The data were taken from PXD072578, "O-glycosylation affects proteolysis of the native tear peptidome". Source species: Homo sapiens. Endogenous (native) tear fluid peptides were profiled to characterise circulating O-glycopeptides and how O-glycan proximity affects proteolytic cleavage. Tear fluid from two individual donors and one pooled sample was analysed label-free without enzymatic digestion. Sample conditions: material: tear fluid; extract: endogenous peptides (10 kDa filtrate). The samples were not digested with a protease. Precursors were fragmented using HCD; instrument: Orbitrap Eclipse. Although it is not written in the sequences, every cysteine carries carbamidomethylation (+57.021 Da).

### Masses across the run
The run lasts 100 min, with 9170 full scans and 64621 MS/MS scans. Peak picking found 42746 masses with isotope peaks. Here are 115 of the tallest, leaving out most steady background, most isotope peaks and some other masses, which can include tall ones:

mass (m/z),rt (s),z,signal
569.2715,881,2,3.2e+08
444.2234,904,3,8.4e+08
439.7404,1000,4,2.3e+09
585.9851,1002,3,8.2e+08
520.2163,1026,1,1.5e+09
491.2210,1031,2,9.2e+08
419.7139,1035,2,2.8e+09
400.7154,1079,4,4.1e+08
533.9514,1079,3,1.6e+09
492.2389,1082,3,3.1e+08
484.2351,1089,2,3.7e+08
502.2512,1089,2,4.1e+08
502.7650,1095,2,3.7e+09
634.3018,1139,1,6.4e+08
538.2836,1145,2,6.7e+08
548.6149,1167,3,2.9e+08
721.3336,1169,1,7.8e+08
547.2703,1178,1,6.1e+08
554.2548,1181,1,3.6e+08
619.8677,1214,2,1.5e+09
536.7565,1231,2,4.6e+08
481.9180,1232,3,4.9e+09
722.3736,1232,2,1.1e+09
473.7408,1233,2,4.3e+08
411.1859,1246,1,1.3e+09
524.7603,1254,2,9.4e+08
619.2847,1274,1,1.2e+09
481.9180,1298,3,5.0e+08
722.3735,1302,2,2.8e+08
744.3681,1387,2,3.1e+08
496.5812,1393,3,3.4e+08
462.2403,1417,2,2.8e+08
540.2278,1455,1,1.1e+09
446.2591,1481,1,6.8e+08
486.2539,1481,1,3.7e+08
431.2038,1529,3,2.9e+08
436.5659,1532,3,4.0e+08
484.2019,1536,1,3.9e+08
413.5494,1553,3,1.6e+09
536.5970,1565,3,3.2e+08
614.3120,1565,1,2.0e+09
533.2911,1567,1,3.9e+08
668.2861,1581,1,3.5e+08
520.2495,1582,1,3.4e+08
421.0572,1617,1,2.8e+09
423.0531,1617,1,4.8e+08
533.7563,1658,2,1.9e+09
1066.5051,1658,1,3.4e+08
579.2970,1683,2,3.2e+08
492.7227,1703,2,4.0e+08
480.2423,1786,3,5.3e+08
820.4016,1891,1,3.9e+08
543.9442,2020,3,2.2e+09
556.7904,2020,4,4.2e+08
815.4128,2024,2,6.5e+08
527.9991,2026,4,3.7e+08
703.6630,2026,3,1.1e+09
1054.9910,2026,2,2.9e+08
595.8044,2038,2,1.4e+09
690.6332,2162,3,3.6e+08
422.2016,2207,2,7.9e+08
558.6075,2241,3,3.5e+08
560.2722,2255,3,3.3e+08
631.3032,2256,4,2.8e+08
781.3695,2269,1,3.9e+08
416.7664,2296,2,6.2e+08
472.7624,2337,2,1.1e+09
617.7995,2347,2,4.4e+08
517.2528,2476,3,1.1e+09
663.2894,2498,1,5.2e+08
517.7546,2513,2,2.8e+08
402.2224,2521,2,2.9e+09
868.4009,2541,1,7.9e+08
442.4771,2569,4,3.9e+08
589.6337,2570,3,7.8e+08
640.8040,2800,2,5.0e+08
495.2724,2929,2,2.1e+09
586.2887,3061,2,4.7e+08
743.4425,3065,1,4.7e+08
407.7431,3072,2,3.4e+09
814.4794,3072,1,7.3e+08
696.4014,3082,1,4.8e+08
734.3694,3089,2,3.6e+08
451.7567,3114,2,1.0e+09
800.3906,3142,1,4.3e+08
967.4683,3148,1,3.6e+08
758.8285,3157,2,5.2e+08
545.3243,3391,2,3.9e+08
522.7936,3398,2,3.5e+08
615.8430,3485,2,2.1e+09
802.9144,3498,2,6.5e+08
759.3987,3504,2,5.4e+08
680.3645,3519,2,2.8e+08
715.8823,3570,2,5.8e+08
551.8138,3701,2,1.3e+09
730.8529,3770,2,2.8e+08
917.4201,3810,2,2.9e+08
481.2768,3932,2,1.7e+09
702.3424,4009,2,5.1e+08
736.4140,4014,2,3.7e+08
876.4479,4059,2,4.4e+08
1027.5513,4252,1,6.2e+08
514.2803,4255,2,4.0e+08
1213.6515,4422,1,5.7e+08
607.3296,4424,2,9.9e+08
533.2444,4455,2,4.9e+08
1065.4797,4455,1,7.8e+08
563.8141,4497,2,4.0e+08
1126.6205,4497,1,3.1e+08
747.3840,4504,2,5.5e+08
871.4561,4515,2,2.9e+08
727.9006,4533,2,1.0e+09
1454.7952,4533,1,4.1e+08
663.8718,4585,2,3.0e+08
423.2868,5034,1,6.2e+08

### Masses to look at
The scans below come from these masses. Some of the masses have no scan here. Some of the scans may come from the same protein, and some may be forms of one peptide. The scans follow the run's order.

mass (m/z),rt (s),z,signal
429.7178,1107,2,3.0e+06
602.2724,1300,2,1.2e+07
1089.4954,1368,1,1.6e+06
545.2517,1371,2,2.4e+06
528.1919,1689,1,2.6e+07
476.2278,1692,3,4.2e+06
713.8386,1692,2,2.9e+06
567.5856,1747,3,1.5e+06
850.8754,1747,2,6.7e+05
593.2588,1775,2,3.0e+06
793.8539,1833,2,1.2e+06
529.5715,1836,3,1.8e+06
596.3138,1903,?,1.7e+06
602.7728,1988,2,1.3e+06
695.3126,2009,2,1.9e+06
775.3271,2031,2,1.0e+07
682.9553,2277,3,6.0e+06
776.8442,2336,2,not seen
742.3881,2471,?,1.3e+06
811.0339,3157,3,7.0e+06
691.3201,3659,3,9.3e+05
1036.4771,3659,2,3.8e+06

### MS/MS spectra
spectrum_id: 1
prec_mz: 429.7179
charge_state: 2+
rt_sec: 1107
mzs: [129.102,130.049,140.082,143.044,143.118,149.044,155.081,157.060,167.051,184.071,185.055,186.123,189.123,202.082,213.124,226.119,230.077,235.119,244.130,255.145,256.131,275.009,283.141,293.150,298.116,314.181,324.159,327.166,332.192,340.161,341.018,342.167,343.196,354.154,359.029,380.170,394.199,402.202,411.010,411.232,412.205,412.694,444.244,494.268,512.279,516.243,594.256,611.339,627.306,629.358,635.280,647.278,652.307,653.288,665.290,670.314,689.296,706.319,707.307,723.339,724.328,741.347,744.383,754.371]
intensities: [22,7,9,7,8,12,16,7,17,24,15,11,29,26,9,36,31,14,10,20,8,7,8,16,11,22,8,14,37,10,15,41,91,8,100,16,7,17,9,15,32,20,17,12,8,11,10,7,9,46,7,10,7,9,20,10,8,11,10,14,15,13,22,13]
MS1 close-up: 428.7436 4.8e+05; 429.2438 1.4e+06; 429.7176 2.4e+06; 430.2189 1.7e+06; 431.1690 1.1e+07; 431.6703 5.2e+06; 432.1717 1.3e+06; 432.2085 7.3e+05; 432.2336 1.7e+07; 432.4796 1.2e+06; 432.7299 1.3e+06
Suggested sequence: NDGKTPGAV
Assignment confidence: high
Close rivals: -
From: Lysozyme C (LYZ, P61626)
Fragment ions:
- y2, 189.12
- a2, 202.08
- internal-PGA, 226.12
- b2, 230.08
- internal-TPGA, 327.17
- y4, 343.20
- y5, 444.24
- b5, 516.24
- y7, 629.36
- b7-18, 652.31
- b7-17, 653.29
- b7, 670.31
- b8-18, 723.34
- b8-17, 724.33
- b8, 741.35
- y8, 744.38

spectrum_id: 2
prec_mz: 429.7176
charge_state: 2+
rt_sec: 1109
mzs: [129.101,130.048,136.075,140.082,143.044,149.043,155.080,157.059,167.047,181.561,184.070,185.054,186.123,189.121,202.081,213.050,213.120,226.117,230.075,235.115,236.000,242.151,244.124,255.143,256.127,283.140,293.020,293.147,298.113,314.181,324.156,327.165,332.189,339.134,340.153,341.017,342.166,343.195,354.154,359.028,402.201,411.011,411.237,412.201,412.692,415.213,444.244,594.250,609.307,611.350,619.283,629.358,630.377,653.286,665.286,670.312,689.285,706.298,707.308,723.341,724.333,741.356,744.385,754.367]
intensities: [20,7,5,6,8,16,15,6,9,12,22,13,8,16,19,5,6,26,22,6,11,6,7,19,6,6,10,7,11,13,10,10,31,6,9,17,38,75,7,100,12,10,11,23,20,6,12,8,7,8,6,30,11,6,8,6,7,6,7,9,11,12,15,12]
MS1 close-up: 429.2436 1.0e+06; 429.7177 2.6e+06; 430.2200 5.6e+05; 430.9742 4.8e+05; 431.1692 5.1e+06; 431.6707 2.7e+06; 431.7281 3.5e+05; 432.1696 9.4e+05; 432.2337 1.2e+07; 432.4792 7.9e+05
The same precursor as scan 1 and at about the same time. Shared peaks include scan 1's b2, b7, b8, y2, y4, y5, y7 and y8.
Suggested sequence: NDGKTPGAV
Assignment confidence: high
Close rivals: -
From: Lysozyme C (LYZ, P61626)
Fragment ions:
- y2, 189.12
- a2, 202.08
- b2-17, 213.05
- internal-PGA, 226.12
- b2, 230.08
- internal-TPG, 256.13
- internal-TPGA, 327.17
- y4, 343.20
- y5, 444.24
- y7-18, 611.35
- y7, 629.36
- b7-17, 653.29
- b7, 670.31
- b8-18, 723.34
- b8-17, 724.33
- b8, 741.36
- y8, 744.39

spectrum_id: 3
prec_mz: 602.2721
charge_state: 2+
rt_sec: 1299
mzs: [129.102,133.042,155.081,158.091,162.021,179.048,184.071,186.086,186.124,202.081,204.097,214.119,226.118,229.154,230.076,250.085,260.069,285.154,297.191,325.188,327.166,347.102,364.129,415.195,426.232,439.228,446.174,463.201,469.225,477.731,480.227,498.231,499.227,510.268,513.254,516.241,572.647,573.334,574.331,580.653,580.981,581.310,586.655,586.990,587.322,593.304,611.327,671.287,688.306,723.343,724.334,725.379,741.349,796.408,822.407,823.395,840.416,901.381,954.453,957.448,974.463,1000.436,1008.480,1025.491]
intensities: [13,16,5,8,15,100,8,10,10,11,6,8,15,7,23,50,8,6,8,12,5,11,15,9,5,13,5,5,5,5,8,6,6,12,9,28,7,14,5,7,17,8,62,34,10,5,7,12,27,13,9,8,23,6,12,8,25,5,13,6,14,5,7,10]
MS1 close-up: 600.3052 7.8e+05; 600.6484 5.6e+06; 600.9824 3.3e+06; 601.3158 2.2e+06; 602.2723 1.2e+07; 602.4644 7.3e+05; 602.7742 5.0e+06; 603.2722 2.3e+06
Against scan 1, this peptide measures about 345.11 Da heavier. The peaks in common include that scan's b2, b5 and b8. Moved by the same mass: scan 1's y4 to 688.31 (y7 here), y7 to 974.46 (y10 here).
Suggested sequence: NDGKTPGAVNAC
Assignment confidence: high
Close rivals: -
From: Lysozyme C (LYZ, P61626)
Fragment ions:
- Imm-C(cam), 133.04
- internal-PG, 155.08
- internal-NA-28, 158.09
- y1, 179.05
- internal-NA, 186.09
- internal-GK, 186.12
- a2, 202.08
- internal-VN, 214.12
- internal-PGA, 226.12
- b2, 230.08
- y2, 250.09
- internal-AVN, 285.15
- internal-PGAV, 325.19
- internal-TPGA, 327.17
- y3-17, 347.10
- y3, 364.13
- b4, 415.20
- internal-PGAVN, 439.23
- y4-17, 446.17
- y4, 463.20
- b10-17^2+, 469.23
- b10^2+, 477.73
- b5-18, 498.23
- internal-PGAVNA, 510.27
- b11^2+, 513.25
- b5, 516.24
- y7-17, 671.29
- y7, 688.31
- b8-18, 723.34
- b8-17, 724.33
- b8, 741.35
- b9-18, 822.41
- b9-17, 823.40
- b9, 840.42
- b10, 954.45
- y10-17, 957.45
- y10, 974.46
- b11-17, 1008.48
- b11, 1025.49

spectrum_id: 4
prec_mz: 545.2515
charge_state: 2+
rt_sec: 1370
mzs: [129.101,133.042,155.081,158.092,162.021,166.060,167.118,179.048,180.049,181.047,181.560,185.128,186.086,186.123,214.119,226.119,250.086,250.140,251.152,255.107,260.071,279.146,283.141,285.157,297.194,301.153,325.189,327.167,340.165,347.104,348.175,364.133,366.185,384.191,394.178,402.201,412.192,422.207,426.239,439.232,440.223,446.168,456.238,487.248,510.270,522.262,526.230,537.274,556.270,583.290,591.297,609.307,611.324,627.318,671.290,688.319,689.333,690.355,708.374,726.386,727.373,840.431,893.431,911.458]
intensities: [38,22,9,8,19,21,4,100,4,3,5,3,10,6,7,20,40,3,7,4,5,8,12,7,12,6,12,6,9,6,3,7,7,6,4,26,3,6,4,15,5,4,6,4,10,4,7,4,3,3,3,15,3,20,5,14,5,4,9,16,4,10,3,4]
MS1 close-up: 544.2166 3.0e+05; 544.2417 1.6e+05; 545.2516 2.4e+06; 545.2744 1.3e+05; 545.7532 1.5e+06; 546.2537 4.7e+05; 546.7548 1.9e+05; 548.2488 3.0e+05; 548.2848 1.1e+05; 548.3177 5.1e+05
Against scan 3, this peptide measures about 114.04 Da lighter. Recurring here: that scan's y1, y2, y3 and y7. Moved by the same mass: that scan's b4 to 301.15 (b3 here), b5 to 402.20 (b4 here), b8 to 627.32 (b7 here), b9 to 726.39 (b8 here), b10 to 840.43 (b9 here).
Suggested sequence: DGKTPGAVNAC
Assignment confidence: high
Close rivals: -
From: Lysozyme C (LYZ, P61626)
Fragment ions:
- y1, 179.05
- y1 isotope, 180.05
- internal-GK, 186.12
- internal-VN, 214.12
- internal-PGA, 226.12
- y2, 250.09
- b3-18, 283.14
- internal-AVN, 285.16
- b3, 301.15
- internal-PGAV, 325.19
- internal-TPGA, 327.17
- y3-17, 347.10
- y3, 364.13
- b4-18, 384.19
- b4, 402.20
- internal-PGAVN, 439.23
- y4-17, 446.17
- b10^2+, 456.24
- internal-PGAVNA, 510.27
- b6, 556.27
- b7-18, 609.31
- b7, 627.32
- y7-17, 671.29
- y7, 688.32
- b8-18, 708.37
- b8, 726.39
- b9, 840.43
- b10, 911.46

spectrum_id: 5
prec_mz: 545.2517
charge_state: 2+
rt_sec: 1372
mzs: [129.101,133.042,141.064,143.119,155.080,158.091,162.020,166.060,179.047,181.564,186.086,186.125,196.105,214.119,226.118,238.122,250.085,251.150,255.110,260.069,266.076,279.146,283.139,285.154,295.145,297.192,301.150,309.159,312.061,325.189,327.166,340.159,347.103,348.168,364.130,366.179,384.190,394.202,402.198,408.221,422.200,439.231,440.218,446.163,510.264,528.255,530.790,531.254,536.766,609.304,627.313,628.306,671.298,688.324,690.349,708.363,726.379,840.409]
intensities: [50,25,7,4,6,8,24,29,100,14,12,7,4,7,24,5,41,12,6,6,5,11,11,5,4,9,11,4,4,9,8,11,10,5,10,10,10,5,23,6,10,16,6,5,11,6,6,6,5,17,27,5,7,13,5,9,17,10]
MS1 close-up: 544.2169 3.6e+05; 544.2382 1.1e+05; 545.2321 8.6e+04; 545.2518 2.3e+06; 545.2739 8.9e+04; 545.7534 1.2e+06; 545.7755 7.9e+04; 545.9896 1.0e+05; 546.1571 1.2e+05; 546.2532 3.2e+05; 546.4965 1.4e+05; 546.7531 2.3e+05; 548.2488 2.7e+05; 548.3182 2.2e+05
Same precursor as scan 4 and at about the same time. Shared peaks include that scan's b3, b4, b7, b8, y1, y2 and y3.
Suggested sequence: DGKTPGAVNAC
Assignment confidence: high
Close rivals: -
From: Lysozyme C (LYZ, P61626)
Fragment ions:
- Imm-C(cam), 133.04
- internal-PG, 155.08
- internal-NA-28, 158.09
- y1, 179.05
- internal-NA, 186.09
- internal-GK, 186.13
- internal-VN, 214.12
- internal-PGA, 226.12
- y2, 250.09
- b3-18, 283.14
- internal-AVN, 285.15
- b3, 301.15
- internal-PGAV, 325.19
- internal-TPGA, 327.17
- y3-17, 347.10
- y3, 364.13
- b4-18, 384.19
- b4, 402.20
- internal-PGAVN, 439.23
- y4-17, 446.16
- internal-PGAVNA, 510.26
- b7-18, 609.30
- b7, 627.31
- b8-18, 708.36
- b8, 726.38
- b9, 840.41

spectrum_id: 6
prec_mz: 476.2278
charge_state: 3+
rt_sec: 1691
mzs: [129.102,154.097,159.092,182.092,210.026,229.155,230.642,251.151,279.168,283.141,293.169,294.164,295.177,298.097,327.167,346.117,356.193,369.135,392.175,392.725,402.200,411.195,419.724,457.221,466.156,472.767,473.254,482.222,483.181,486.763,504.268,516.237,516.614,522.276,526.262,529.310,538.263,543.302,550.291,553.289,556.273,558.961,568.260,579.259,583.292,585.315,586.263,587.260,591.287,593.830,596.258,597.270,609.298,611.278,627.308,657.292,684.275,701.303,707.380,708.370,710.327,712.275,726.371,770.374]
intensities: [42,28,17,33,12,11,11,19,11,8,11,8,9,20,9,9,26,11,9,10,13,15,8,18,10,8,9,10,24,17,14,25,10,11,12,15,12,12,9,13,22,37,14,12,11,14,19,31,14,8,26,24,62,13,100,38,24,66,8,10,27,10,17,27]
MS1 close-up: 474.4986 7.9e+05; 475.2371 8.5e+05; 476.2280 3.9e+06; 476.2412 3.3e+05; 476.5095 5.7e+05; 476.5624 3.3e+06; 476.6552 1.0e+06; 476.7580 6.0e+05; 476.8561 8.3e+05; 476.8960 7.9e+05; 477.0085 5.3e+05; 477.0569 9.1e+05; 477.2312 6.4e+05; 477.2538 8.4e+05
Compared with scan 5, the neutral mass is about 337.17 Da heavier. Shared peaks include that scan's b4, b7 and b8. Moved by the same mass: scan 5's y2 to 587.26 (y5 here), y3 to 701.30 (y6 here).
Suggested sequence: DGKTPGAVNACHLS
Assignment confidence: fairly high
Close rivals: -
From: Lysozyme C (LYZ, P61626)
Fragment ions:
- b3-18, 283.14
- internal-TPGA, 327.17
- internal-NAC, 346.12
- y3, 356.19
- internal-ACH, 369.14
- y7-17^2+, 392.18
- b4, 402.20
- b5-17, 482.22
- b6-18, 538.26
- b6, 556.27
- y5, 587.26
- b12-17^2+, 596.26
- b7-18, 609.30
- b7, 627.31
- y6-17, 684.28
- y6, 701.30
- b8-18, 708.37
- b8, 726.37

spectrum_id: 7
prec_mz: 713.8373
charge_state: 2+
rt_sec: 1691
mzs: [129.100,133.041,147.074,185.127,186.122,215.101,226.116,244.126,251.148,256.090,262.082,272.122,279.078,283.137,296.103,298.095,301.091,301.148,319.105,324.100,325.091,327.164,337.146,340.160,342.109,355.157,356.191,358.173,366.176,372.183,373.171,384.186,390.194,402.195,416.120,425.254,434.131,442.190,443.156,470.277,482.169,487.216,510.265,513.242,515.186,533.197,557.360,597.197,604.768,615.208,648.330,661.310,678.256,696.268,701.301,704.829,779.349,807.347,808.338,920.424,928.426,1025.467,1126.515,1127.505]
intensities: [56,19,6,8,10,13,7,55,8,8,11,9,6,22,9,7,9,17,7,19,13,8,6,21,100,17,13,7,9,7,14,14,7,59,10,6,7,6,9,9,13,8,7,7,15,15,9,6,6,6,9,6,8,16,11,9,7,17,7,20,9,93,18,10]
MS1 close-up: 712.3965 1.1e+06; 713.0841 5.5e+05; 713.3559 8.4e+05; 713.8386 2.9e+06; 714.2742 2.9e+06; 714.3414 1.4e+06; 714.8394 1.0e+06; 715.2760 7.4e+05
The same neutral mass as scan 6, at another charge and at about the same time. Shared peaks include that scan's b4, y3 and y6.
Suggested sequence: DGKTPGAVNACHLS
Assignment confidence: high
Close rivals: -
From: Lysozyme C (LYZ, P61626)
Fragment ions:
- Imm-C(cam), 133.04
- internal-PGA, 226.12
- b3-18, 283.14
- b3, 301.15
- internal-TPGA, 327.16
- y3, 356.19
- b4-18, 384.19
- b4, 402.20
- internal-PGAVNA, 510.27
- y10^2+, 513.24
- b12^2+, 604.77
- b13^2+, 661.31
- y6, 701.30
- precursor-18^2+, 704.83
- y9, 928.43
- y10, 1025.47
- y11, 1126.52

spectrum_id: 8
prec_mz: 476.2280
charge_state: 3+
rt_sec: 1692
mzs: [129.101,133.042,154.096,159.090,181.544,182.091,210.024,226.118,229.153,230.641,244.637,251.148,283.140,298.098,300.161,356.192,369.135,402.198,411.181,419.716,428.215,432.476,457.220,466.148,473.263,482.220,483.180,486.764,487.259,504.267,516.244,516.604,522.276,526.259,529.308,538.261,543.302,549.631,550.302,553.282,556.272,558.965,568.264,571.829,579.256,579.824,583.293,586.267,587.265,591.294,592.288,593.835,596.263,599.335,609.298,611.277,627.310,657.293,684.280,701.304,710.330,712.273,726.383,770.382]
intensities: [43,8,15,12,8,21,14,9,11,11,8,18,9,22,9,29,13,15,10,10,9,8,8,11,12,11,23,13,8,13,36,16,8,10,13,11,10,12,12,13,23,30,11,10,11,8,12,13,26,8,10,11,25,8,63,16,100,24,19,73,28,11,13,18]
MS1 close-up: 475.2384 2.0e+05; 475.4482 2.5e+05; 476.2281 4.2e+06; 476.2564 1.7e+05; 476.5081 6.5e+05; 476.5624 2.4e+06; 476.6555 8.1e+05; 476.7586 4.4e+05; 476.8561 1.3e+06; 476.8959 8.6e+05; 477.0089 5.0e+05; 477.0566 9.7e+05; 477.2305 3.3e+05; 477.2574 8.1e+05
Same precursor as scan 6 and at about the same time. Recurring here: that scan's b4, b6, b7, b8, y3, y5 and y6.
Suggested sequence: DGKTPGAVNACHLS
Assignment confidence: fairly high
Close rivals: -
From: Lysozyme C (LYZ, P61626)
Fragment ions:
- Imm-C(cam), 133.04
- internal-PGA, 226.12
- b3-18, 283.14
- y3, 356.19
- internal-ACH, 369.14
- b4, 402.20
- internal-CHL, 411.18
- b5-17, 482.22
- internal-NACH, 483.18
- b6-18, 538.26
- b6, 556.27
- y5, 587.27
- b12-17^2+, 596.26
- b7-18, 609.30
- b7, 627.31
- y6-17, 684.28
- y6, 701.30
- b8, 726.38

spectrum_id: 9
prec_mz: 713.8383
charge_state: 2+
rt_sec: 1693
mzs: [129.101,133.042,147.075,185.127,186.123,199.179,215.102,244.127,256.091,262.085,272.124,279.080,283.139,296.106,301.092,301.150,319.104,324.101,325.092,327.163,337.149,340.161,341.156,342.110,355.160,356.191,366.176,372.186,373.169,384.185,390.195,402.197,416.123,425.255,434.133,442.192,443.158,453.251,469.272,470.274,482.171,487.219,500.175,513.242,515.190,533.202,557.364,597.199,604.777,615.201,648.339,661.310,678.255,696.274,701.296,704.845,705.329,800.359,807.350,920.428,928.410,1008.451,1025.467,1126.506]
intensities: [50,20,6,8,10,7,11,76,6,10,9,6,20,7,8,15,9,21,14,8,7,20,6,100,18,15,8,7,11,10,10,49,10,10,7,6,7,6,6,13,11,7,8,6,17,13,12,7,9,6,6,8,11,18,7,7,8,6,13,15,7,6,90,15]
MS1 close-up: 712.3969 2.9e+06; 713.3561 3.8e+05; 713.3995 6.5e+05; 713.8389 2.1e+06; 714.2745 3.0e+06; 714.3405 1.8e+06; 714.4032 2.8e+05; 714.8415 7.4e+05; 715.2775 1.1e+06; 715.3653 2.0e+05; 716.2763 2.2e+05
Same neutral mass as scan 8, at another charge and at about the same time. Shared peaks include scan 8's b4, y3 and y6.
Suggested sequence: DGKTPGAVNACHLS
Assignment confidence: high
Close rivals: -
From: Lysozyme C (LYZ, P61626)
Fragment ions:
- Imm-C(cam), 133.04
- b3-18, 283.14
- b3, 301.15
- internal-TPGA, 327.16
- y3, 356.19
- b4-18, 384.19
- b4, 402.20
- y10^2+, 513.24
- b12^2+, 604.78
- b13^2+, 661.31
- y6, 701.30
- precursor-18^2+, 704.85
- precursor-17^2+, 705.33
- y7, 800.36
- y9, 928.41
- y10-17, 1008.45
- y10, 1025.47
- y11, 1126.51

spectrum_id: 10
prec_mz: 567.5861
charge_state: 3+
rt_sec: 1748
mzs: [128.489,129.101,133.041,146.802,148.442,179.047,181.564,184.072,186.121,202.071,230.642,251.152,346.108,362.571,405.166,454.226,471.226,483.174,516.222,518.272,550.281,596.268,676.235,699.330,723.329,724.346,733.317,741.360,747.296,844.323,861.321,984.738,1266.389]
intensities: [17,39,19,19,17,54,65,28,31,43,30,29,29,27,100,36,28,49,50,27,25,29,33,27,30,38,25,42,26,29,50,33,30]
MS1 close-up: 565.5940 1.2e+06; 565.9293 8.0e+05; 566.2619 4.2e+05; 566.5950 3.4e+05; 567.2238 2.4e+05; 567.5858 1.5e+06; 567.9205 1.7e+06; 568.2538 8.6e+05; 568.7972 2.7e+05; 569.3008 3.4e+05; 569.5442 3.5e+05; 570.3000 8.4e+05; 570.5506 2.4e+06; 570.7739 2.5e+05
Relative to scan 3, this peptide measures about 497.21 Da heavier. Shared peaks include scan 3's b8 and y1. Moved by the same mass: that scan's y2 to 747.30 (y6 here), y3 to 861.32 (y7 here).
Suggested sequence: NDGKTPGAVNACHLSC
Assignment confidence: fairly high
Close rivals: -
From: Lysozyme C (LYZ, P61626)
Fragment ions:
- Imm-C(cam), 133.04
- y1, 179.05
- internal-NACH, 483.17
- y4, 516.22
- b6-17, 596.27
- y13-17^2+, 699.33
- b8-18, 723.33
- b8, 741.36
- y6, 747.30
- y7-17, 844.32
- y7, 861.32

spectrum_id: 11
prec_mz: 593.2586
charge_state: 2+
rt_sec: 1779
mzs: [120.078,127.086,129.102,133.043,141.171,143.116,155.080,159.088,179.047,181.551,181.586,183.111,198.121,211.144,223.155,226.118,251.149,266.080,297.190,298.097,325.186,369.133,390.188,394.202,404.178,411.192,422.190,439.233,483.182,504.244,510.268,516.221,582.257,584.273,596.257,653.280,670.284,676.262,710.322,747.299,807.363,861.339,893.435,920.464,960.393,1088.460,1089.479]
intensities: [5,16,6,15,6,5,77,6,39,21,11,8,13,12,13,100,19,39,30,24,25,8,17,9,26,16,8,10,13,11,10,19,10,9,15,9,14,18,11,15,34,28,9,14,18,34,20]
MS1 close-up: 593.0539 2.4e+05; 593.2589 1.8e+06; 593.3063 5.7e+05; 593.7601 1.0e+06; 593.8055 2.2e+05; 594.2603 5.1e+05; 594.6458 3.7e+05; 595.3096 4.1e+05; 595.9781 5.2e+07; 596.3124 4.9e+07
Against scan 10, the neutral mass is about 515.23 Da lighter. The peaks in common include scan 10's y1, y4, y6 and y7.
Suggested sequence: PGAVNACHLSC
Assignment confidence: high
Close rivals: -
From: Lysozyme C (LYZ, P61626)
Fragment ions:
- a2, 127.09
- Imm-C(cam), 133.04
- b2, 155.08
- y1, 179.05
- a3, 198.12
- internal-HL-28, 223.16
- b3, 226.12
- internal-HL, 251.15
- y2, 266.08
- a4, 297.19
- internal-CH, 298.10
- b4, 325.19
- internal-ACH, 369.13
- b8^2+, 404.18
- b5, 439.23
- b10^2+, 504.24
- b6, 510.27
- y4, 516.22
- b7-17, 653.28
- y5, 676.26
- y6, 747.30
- b8, 807.36
- y7, 861.34
- y8, 960.39
- y10, 1088.46

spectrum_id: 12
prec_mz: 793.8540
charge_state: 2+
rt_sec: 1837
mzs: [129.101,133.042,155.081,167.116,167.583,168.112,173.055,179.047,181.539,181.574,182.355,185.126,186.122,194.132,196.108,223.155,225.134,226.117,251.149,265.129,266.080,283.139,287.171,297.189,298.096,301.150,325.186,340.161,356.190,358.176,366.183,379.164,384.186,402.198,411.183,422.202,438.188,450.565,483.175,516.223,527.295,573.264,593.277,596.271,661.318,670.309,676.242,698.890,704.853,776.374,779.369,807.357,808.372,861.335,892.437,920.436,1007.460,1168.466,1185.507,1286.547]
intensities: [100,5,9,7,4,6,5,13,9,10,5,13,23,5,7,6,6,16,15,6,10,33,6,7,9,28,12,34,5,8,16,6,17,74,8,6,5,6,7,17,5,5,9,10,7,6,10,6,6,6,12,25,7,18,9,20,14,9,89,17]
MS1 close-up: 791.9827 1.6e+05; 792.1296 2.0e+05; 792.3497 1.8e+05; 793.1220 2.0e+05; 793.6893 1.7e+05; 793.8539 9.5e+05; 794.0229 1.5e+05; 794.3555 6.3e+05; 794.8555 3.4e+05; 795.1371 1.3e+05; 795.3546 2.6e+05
Against scan 10, the neutral mass is about 114.04 Da lighter. Recurring here: scan 10's y1, y4 and y7.
Suggested sequence: DGKTPGAVNACHLSC
Assignment confidence: high
Close rivals: -
From: Lysozyme C (LYZ, P61626)
Fragment ions:
- Imm-C(cam), 133.04
- internal-PG, 155.08
- b2, 173.06
- y1, 179.05
- internal-GK, 186.12
- internal-HL-28, 223.16
- internal-PGA, 226.12
- internal-HL, 251.15
- y2, 266.08
- b3-18, 283.14
- internal-GKT, 287.17
- internal-CH, 298.10
- b3, 301.15
- internal-PGAV, 325.19
- internal-AVNA, 356.19
- y3, 379.16
- b4-18, 384.19
- b4, 402.20
- internal-CHL, 411.18
- internal-NACH, 483.18
- y4, 516.22
- b12-17^2+, 596.27
- b13^2+, 661.32
- y5, 676.24
- y7, 861.34
- y11-17, 1168.47
- y11, 1185.51
- y12, 1286.55

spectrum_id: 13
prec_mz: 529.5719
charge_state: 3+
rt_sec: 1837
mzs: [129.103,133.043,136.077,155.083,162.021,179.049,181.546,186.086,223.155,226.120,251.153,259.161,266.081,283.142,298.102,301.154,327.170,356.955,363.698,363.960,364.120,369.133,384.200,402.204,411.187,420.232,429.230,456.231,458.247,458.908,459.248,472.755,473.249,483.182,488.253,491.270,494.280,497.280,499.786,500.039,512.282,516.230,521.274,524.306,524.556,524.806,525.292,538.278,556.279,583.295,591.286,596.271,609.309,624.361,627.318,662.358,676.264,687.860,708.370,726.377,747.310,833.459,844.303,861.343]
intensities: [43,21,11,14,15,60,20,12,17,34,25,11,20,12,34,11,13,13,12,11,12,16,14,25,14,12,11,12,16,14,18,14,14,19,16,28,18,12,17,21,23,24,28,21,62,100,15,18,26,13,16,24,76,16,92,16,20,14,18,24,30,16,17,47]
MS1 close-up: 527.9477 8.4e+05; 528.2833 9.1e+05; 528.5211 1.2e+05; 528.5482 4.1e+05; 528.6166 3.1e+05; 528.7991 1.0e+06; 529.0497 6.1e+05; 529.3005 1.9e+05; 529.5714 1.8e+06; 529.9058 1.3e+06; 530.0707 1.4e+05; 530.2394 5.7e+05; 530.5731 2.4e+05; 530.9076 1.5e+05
The same neutral mass as scan 12, at another charge and at about the same time. Shared peaks include scan 12's b3, b4, y1, y2, y4 and y7.
Suggested sequence: DGKTPGAVNACHLSC
Assignment confidence: high
Close rivals: -
From: Lysozyme C (LYZ, P61626)
Fragment ions:
- Imm-C(cam), 133.04
- y1, 179.05
- internal-PGA, 226.12
- y2, 266.08
- b3-18, 283.14
- b3, 301.15
- internal-TPGA, 327.17
- b8^2+, 363.70
- b4-18, 384.20
- b4, 402.20
- internal-CHL, 411.19
- b10^2+, 456.23
- internal-NACH, 483.18
- y4, 516.23
- b6-18, 538.28
- b6, 556.28
- b12-17^2+, 596.27
- b7-18, 609.31
- b7, 627.32
- y5, 676.26
- b8-18, 708.37
- b8, 726.38
- y6, 747.31
- y7-17, 844.30
- y7, 861.34

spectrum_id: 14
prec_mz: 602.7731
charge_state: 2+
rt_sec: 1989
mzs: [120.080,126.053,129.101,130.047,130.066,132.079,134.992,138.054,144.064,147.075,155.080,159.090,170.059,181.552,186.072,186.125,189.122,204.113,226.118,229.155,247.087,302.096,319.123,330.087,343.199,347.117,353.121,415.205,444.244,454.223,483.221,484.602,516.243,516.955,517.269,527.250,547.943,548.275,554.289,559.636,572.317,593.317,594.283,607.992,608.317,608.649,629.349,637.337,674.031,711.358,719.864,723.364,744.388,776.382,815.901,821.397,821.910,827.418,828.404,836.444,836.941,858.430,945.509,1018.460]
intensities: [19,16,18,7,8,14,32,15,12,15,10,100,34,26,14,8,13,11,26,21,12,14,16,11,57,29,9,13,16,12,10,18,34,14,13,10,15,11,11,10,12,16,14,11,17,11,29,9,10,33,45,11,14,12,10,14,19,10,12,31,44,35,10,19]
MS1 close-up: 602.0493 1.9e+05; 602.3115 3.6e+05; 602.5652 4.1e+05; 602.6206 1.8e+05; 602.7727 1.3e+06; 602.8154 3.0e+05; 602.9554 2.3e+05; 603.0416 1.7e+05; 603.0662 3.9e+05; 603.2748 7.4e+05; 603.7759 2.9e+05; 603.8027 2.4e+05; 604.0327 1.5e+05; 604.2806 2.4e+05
Relative to scan 1, this peptide measures about 346.11 Da heavier. Shared peaks include that scan's y2, y4, y5 and y8.
Suggested sequence: WCNDGKTPGAV
Assignment confidence: high
Close rivals: -
From: Lysozyme C (LYZ, P61626)
Fragment ions:
- Imm-W, 159.09
- y2, 189.12
- internal-PGA, 226.12
- a2, 319.12
- y4, 343.20
- b2, 347.12
- y5, 444.24
- y8, 744.39
- y9, 858.43
- y10, 1018.46

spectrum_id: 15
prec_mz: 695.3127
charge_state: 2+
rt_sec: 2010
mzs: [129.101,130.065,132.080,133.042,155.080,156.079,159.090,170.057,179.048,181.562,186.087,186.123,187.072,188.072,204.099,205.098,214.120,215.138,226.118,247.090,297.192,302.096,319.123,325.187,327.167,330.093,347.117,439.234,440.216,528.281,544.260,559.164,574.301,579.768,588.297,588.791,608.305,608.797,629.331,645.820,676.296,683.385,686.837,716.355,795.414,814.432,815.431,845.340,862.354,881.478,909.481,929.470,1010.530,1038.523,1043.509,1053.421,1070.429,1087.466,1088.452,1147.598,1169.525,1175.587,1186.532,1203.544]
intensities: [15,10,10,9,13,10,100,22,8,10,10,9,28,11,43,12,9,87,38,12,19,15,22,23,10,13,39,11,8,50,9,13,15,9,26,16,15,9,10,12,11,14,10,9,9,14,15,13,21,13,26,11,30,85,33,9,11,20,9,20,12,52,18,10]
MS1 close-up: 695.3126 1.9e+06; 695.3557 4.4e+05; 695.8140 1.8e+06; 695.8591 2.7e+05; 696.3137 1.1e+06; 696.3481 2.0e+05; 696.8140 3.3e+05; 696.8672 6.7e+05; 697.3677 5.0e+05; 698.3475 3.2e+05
Relative to scan 14, the neutral mass is about 185.08 Da heavier. The peaks in common include that scan's b2. Moved by the same mass: scan 14's y4 to 528.28 (y6 here), y5 to 629.33 (y7 here), y8 to 929.47 (y10 here), y9 to 1043.51 (y11 here), y10 to 1203.54 (y12 here).
Suggested sequence: WCNDGKTPGAVNA
Assignment confidence: high
Close rivals: -
From: Lysozyme C (LYZ, P61626)
Fragment ions:
- Imm-C(cam), 133.04
- Imm-W, 159.09
- y2-18, 186.09
- y2-17, 187.07
- y2, 204.10
- internal-PGA, 226.12
- a2, 319.12
- internal-PGAV, 325.19
- internal-TPGA, 327.17
- b2, 347.12
- y6, 528.28
- b4-17, 559.16
- y7, 629.33
- y9, 814.43
- b7-17, 845.34
- b7, 862.35
- y10, 929.47
- y11, 1043.51
- b10-17, 1070.43
- b10, 1087.47
- b11-17, 1169.53
- b11, 1186.53
- y12, 1203.54

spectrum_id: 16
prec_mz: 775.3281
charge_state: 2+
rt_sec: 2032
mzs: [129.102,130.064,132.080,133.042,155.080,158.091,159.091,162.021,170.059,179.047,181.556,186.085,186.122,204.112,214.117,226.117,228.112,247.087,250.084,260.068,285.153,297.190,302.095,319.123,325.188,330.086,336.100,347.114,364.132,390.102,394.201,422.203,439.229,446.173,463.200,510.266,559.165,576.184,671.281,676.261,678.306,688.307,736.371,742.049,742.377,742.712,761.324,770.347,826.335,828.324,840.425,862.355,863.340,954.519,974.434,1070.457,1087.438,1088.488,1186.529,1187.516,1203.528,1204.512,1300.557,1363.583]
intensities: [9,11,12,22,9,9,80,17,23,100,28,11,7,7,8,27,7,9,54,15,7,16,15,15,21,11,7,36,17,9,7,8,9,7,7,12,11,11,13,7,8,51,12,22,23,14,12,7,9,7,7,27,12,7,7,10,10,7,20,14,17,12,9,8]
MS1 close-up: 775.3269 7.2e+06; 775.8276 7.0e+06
Compared with scan 15, the neutral mass is about 160.03 Da heavier. Recurring here: scan 15's b2, b7 and b11. Moved by the same mass: scan 15's y2 to 364.13 (y3 here), y6 to 688.31 (y7 here), y11 to 1203.53 (y12 here), y12 to 1363.58 (y13 here).
Suggested sequence: WCNDGKTPGAVNAC
Assignment confidence: high
Close rivals: -
From: Lysozyme C (LYZ, P61626)
Fragment ions:
- Imm-C(cam), 133.04
- internal-PG, 155.08
- internal-NA-28, 158.09
- Imm-W, 159.09
- y1, 179.05
- internal-NA, 186.09
- internal-GK, 186.12
- internal-VN, 214.12
- internal-PGA, 226.12
- y2, 250.08
- internal-AVN, 285.15
- a2, 319.12
- internal-PGAV, 325.19
- b2, 347.11
- y3, 364.13
- internal-PGAVN, 439.23
- y4-17, 446.17
- y4, 463.20
- internal-PGAVNA, 510.27
- b4-17, 559.17
- b4, 576.18
- y7-17, 671.28
- y7, 688.31
- b7, 862.36
- b10-17, 1070.46
- b11, 1186.53
- y12, 1203.53
- b12, 1300.56
- y13, 1363.58

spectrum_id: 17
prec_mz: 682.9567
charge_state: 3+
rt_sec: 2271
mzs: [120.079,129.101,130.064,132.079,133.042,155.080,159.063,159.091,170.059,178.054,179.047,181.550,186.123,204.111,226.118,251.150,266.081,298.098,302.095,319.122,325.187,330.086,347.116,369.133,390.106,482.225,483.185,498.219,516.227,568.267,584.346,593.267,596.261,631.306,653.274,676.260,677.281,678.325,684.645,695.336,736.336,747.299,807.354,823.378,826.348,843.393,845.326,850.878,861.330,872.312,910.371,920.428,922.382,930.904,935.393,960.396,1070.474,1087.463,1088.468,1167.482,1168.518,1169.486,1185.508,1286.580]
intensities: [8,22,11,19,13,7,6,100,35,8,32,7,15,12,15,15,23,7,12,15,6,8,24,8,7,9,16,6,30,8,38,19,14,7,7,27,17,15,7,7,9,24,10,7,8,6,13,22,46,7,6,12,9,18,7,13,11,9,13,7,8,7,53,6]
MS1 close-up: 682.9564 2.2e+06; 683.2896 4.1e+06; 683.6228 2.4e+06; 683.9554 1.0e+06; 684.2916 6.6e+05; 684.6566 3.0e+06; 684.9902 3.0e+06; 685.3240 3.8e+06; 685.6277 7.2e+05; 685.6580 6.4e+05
Relative to scan 10, this peptide measures about 346.11 Da heavier. Shared peaks include scan 10's y1, y4, y6 and y7. Shifted by that mass: scan 10's b8 to 1087.46 (b10 here).
Suggested sequence: WCNDGKTPGAVNACHLSC
Assignment confidence: high
Close rivals: -
From: Lysozyme C (LYZ, P61626)
Fragment ions:
- Imm-C(cam), 133.04
- Imm-W, 159.09
- y1, 179.05
- internal-GK, 186.12
- internal-PGA, 226.12
- internal-HL, 251.15
- y2, 266.08
- internal-CH, 298.10
- a2, 319.12
- internal-PGAV, 325.19
- b2, 347.12
- internal-ACH, 369.13
- internal-CND, 390.11
- y4-18, 498.22
- y4, 516.23
- y11^2+, 593.27
- y5, 676.26
- precursor-17^3+, 677.28
- y14^2+, 736.34
- y6, 747.30
- b15-17^2+, 826.35
- b7-17, 845.33
- y16^2+, 850.88
- y7, 861.33
- y17-17^2+, 922.38
- y17^2+, 930.90
- y8, 960.40
- b10, 1087.46
- y10, 1088.47
- y11-18, 1167.48
- b11-18, 1168.52
- b11-17, 1169.49
- y11, 1185.51
- y12, 1286.58

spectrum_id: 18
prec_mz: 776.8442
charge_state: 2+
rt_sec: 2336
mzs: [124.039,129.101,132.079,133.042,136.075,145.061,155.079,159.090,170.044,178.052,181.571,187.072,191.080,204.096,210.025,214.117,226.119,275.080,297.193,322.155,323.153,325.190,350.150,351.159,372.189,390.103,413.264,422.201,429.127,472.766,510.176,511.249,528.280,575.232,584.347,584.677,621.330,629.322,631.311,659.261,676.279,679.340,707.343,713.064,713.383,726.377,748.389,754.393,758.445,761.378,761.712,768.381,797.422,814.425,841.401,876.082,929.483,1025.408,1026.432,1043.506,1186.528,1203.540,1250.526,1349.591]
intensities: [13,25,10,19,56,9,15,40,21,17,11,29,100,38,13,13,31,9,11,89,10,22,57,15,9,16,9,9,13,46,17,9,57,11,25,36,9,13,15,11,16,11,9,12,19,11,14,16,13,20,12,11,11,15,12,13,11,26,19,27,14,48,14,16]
Compared with scan 15, this peptide measures about 163.06 Da heavier. The peaks in common include that scan's y2, y6, y7, y11 and y12. Shifted by that mass: that scan's b2 to 510.18 (b3 here), b7 to 1025.41 (b8 here), b10 to 1250.53 (b11 here), b11 to 1349.59 (b12 here).
Suggested sequence: YWCNDGKTPGAVNA
Assignment confidence: high
Close rivals: -
From: Lysozyme C (LYZ, P61626)
Fragment ions:
- Imm-C(cam), 133.04
- Imm-Y, 136.08
- Imm-W, 159.09
- y2-17, 187.07
- y2, 204.10
- internal-VN, 214.12
- internal-PGA, 226.12
- internal-CN, 275.08
- a2, 322.16
- b2, 350.15
- b3, 510.18
- y6-17, 511.25
- y6, 528.28
- y7, 629.32
- y9-17, 797.42
- b8, 1025.41
- y11, 1043.51
- y12-17, 1186.53
- y12, 1203.54
- b11, 1250.53
- b12, 1349.59

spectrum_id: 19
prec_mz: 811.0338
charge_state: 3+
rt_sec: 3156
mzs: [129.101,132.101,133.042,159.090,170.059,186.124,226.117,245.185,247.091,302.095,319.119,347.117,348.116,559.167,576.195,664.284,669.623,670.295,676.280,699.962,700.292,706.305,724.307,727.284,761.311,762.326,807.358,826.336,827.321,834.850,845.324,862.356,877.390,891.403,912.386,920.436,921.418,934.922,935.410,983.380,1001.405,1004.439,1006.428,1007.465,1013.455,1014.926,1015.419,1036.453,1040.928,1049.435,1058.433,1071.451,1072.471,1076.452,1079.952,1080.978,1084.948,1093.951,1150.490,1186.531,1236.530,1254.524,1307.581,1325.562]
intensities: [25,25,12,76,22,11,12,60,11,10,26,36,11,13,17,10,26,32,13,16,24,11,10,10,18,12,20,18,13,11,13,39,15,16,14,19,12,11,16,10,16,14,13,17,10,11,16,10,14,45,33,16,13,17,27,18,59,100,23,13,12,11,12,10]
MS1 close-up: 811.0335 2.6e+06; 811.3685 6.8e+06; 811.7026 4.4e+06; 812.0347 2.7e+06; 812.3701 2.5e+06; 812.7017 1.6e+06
Compared with scan 16, this peptide measures about 881.44 Da heavier. Shared peaks include that scan's b2, b4, b7 and b11.
Suggested sequence: WCNDGKTPGAVNACHLSCSALL
Assignment confidence: high
Close rivals: -
From: Lysozyme C (LYZ, P61626)
Fragment ions:
- y1, 132.10
- Imm-C(cam), 133.04
- Imm-W, 159.09
- internal-GK, 186.12
- internal-PGA, 226.12
- y2, 245.19
- a2, 319.12
- b2, 347.12
- b4-17, 559.17
- b4, 576.20
- b6, 761.31
- b15-17^2+, 826.34
- b15^2+, 834.85
- b7-17, 845.32
- b7, 862.36
- b16^2+, 891.40
- b17^2+, 934.92
- b18-17^2+, 1006.43
- b18^2+, 1014.93
- b19-18^2+, 1049.44
- b19^2+, 1058.43
- b20-18^2+, 1084.95
- b20^2+, 1093.95
- b21^2+, 1150.49
- b11, 1186.53

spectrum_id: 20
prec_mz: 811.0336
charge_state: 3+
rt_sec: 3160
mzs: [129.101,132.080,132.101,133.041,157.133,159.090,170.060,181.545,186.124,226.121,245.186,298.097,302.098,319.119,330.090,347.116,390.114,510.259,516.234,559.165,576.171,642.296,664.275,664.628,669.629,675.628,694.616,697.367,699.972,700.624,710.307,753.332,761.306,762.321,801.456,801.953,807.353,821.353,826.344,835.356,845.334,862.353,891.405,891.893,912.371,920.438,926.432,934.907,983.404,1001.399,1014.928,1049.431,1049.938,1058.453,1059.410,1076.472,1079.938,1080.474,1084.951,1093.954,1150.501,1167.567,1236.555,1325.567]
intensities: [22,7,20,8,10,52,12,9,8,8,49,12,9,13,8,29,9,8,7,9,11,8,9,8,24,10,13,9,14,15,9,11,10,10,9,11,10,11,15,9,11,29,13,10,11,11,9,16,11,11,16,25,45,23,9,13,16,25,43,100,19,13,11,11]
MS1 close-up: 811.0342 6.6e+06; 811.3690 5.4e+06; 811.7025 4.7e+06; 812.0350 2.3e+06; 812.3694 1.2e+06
Same precursor as scan 19 and at about the same time. Shared peaks include that scan's b16^2+, b17^2+, b18^2+, b19^2+, b20^2+, b21^2+, y1 and y2.
Suggested sequence: WCNDGKTPGAVNACHLSCSALL
Assignment confidence: fairly high
Close rivals: -
From: Lysozyme C (LYZ, P61626)
Fragment ions:
- y1, 132.10
- Imm-C(cam), 133.04
- Imm-W, 159.09
- internal-GK, 186.12
- y2, 245.19
- internal-CH, 298.10
- a2, 319.12
- b2, 347.12
- b4-17, 559.17
- b6, 761.31
- b15-17^2+, 826.34
- b7-17, 845.33
- b7, 862.35
- b16^2+, 891.41
- b17^2+, 934.91
- b18^2+, 1014.93
- b19-18^2+, 1049.43
- b19-17^2+, 1049.94
- b19^2+, 1058.45
- b20-18^2+, 1084.95
- b20^2+, 1093.95
- b21^2+, 1150.50

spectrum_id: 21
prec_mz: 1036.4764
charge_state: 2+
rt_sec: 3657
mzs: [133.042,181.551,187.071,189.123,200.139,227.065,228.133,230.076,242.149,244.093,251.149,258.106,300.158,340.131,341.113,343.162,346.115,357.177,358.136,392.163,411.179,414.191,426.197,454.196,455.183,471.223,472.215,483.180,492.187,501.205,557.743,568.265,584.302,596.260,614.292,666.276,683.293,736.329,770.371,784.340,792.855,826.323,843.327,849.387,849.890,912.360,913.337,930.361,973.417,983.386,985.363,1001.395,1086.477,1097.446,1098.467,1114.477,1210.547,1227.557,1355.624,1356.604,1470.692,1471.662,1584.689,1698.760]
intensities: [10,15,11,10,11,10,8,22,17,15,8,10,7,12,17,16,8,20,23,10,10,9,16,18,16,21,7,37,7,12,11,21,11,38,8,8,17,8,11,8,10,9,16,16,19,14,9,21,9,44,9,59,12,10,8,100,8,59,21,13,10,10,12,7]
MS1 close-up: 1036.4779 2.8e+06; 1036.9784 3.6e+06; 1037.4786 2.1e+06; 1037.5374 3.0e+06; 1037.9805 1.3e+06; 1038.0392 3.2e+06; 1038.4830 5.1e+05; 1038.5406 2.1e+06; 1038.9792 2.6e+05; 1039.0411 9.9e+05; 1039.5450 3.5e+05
Suggested sequence: NACHLSCSALLQDNIADAV
Assignment confidence: high
Close rivals: -
From: Lysozyme C (LYZ, P61626)
Fragment ions:
- Imm-C(cam), 133.04
- internal-AD, 187.07
- y2, 189.12
- internal-NI-28, 200.14
- internal-NI, 228.13
- internal-DN, 230.08
- internal-LQ, 242.15
- internal-QD, 244.09
- internal-HL, 251.15
- internal-IAD, 300.16
- internal-DNI, 343.16
- b3, 346.12
- y4-18, 357.18
- internal-QDN, 358.14
- internal-CHL, 411.18
- a4, 455.18
- internal-LQDN, 471.22
- b4, 483.18
- b9-18^2+, 492.19
- b9^2+, 501.21
- b10^2+, 557.74
- a5, 568.27
- y6-18, 584.30
- b5, 596.26
- b11^2+, 614.29
- b6-17, 666.28
- b6, 683.29
- b14-17^2+, 784.34
- b14^2+, 792.86
- b7, 843.33
- b15^2+, 849.39
- b15^2+ isotope, 849.89
- b8-18, 912.36
- b8-17, 913.34
- b8, 930.36
- b9-18, 983.39
- b9, 1001.40
- a10, 1086.48
- b10-17, 1097.45
- b10, 1114.48
- b11-17, 1210.55
- b11, 1227.56
- b12, 1355.62
- b14, 1584.69

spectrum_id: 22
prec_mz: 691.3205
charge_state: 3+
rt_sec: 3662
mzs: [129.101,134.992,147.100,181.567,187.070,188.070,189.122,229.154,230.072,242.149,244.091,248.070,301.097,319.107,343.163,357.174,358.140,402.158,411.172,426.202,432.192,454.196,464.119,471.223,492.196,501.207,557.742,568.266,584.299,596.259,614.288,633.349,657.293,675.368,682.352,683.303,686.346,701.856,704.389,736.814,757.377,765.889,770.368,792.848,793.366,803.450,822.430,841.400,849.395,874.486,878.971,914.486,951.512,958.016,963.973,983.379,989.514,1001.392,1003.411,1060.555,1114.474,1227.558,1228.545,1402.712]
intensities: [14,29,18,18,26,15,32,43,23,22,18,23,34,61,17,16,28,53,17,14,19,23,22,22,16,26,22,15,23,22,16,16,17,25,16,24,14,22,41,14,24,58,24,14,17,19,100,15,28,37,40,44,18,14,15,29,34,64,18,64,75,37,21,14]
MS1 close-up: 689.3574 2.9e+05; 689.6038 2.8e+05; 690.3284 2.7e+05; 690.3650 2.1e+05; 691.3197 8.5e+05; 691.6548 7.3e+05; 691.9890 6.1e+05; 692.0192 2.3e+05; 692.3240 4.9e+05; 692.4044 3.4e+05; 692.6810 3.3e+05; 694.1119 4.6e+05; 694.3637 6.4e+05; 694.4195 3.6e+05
The same neutral mass as scan 21, in a different charge state and at about the same time. Recurring here: scan 21's b9^2+, b10, b10^2+, b11, b11^2+, b14^2+, b15^2+ and y2.
Suggested sequence: NACHLSCSALLQDNIADAV
Assignment confidence: fairly high
Close rivals: -
From: Lysozyme C (LYZ, P61626)
Fragment ions:
- y2, 189.12
- internal-CSA-18, 301.10
- internal-CSA, 319.11
- internal-DNI, 343.16
- y4-18, 357.17
- internal-CSAL, 432.19
- internal-LQDN, 471.22
- b9-18^2+, 492.20
- b9^2+, 501.21
- b10^2+, 557.74
- a5, 568.27
- y6-18, 584.30
- b5, 596.26
- b11^2+, 614.29
- b6, 683.30
- b14^2+, 792.85
- b15^2+, 849.40
- b9-18, 983.38
- b9, 1001.39
- b10, 1114.47
- b11, 1227.56

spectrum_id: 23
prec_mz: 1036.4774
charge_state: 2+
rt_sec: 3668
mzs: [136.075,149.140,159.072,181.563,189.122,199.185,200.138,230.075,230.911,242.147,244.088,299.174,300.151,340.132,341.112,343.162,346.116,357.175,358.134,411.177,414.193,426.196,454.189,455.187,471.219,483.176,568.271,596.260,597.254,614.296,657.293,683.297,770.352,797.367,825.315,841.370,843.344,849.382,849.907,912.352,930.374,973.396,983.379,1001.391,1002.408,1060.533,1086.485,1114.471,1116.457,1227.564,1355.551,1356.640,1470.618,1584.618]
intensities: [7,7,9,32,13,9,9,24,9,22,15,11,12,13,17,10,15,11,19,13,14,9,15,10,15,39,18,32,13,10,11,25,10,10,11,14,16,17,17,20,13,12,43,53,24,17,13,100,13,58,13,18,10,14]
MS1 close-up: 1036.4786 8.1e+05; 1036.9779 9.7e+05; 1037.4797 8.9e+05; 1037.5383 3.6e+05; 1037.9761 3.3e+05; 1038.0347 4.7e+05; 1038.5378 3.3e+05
Same neutral mass as scan 22, at another charge and at about the same time. Shared peaks include that scan's b5, b6, b9, b10, b11, b11^2+, b15^2+ and y2.
Suggested sequence: NACHLSCSALLQDNIADAV
Assignment confidence: high
Close rivals: -
From: Lysozyme C (LYZ, P61626)
Fragment ions:
- y2, 189.12
- internal-DN, 230.08
- internal-DNI, 343.16
- b3, 346.12
- y4-18, 357.18
- internal-QDN, 358.13
- internal-LQDN, 471.22
- b4, 483.18
- b5, 596.26
- b11^2+, 614.30
- b6, 683.30
- b7-18, 825.32
- b15^2+, 849.38
- b8-18, 912.35
- b8, 930.37
- a9, 973.40
- b9-18, 983.38
- b9, 1001.39
- a10, 1086.49
- b10, 1114.47
- b11, 1227.56
- b13, 1470.62

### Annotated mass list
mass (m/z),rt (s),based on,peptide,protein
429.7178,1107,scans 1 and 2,NDGKTPGAV,LYZ
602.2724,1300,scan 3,NDGKTPGAVNAC,LYZ
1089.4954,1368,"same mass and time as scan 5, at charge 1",DGKTPGAVNAC,LYZ
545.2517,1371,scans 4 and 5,DGKTPGAVNAC,LYZ
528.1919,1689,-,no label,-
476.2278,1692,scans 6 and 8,DGKTPGAVNACHLS,LYZ
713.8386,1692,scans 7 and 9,DGKTPGAVNACHLS,LYZ
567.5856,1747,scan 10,NDGKTPGAVNACHLSC,LYZ
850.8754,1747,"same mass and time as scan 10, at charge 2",NDGKTPGAVNACHLSC,LYZ
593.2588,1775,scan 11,PGAVNACHLSC,LYZ
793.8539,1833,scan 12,DGKTPGAVNACHLSC,LYZ
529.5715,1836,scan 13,DGKTPGAVNACHLSC,LYZ
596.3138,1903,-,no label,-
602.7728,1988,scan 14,WCNDGKTPGAV,LYZ
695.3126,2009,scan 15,WCNDGKTPGAVNA,LYZ
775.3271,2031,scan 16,WCNDGKTPGAVNAC,LYZ
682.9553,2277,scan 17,WCNDGKTPGAVNACHLSC,LYZ
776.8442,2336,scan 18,YWCNDGKTPGAVNA,LYZ
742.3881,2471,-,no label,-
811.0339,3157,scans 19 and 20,WCNDGKTPGAVNACHLSCSALL,LYZ
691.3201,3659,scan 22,NACHLSCSALLQDNIADAV,LYZ
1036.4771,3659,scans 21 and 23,NACHLSCSALLQDNIADAV,LYZ

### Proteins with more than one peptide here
- Scans 1, 2, 3, 4, 5, 6, 7, 8, 9, 10, 11, 12, 13, 14, 15, 16, 17, 18, 19, 20, 21, 22 and 23: 14 peptides of Lysozyme C (LYZ, P61626). These scans cover residues 81-111 of its 148 residues.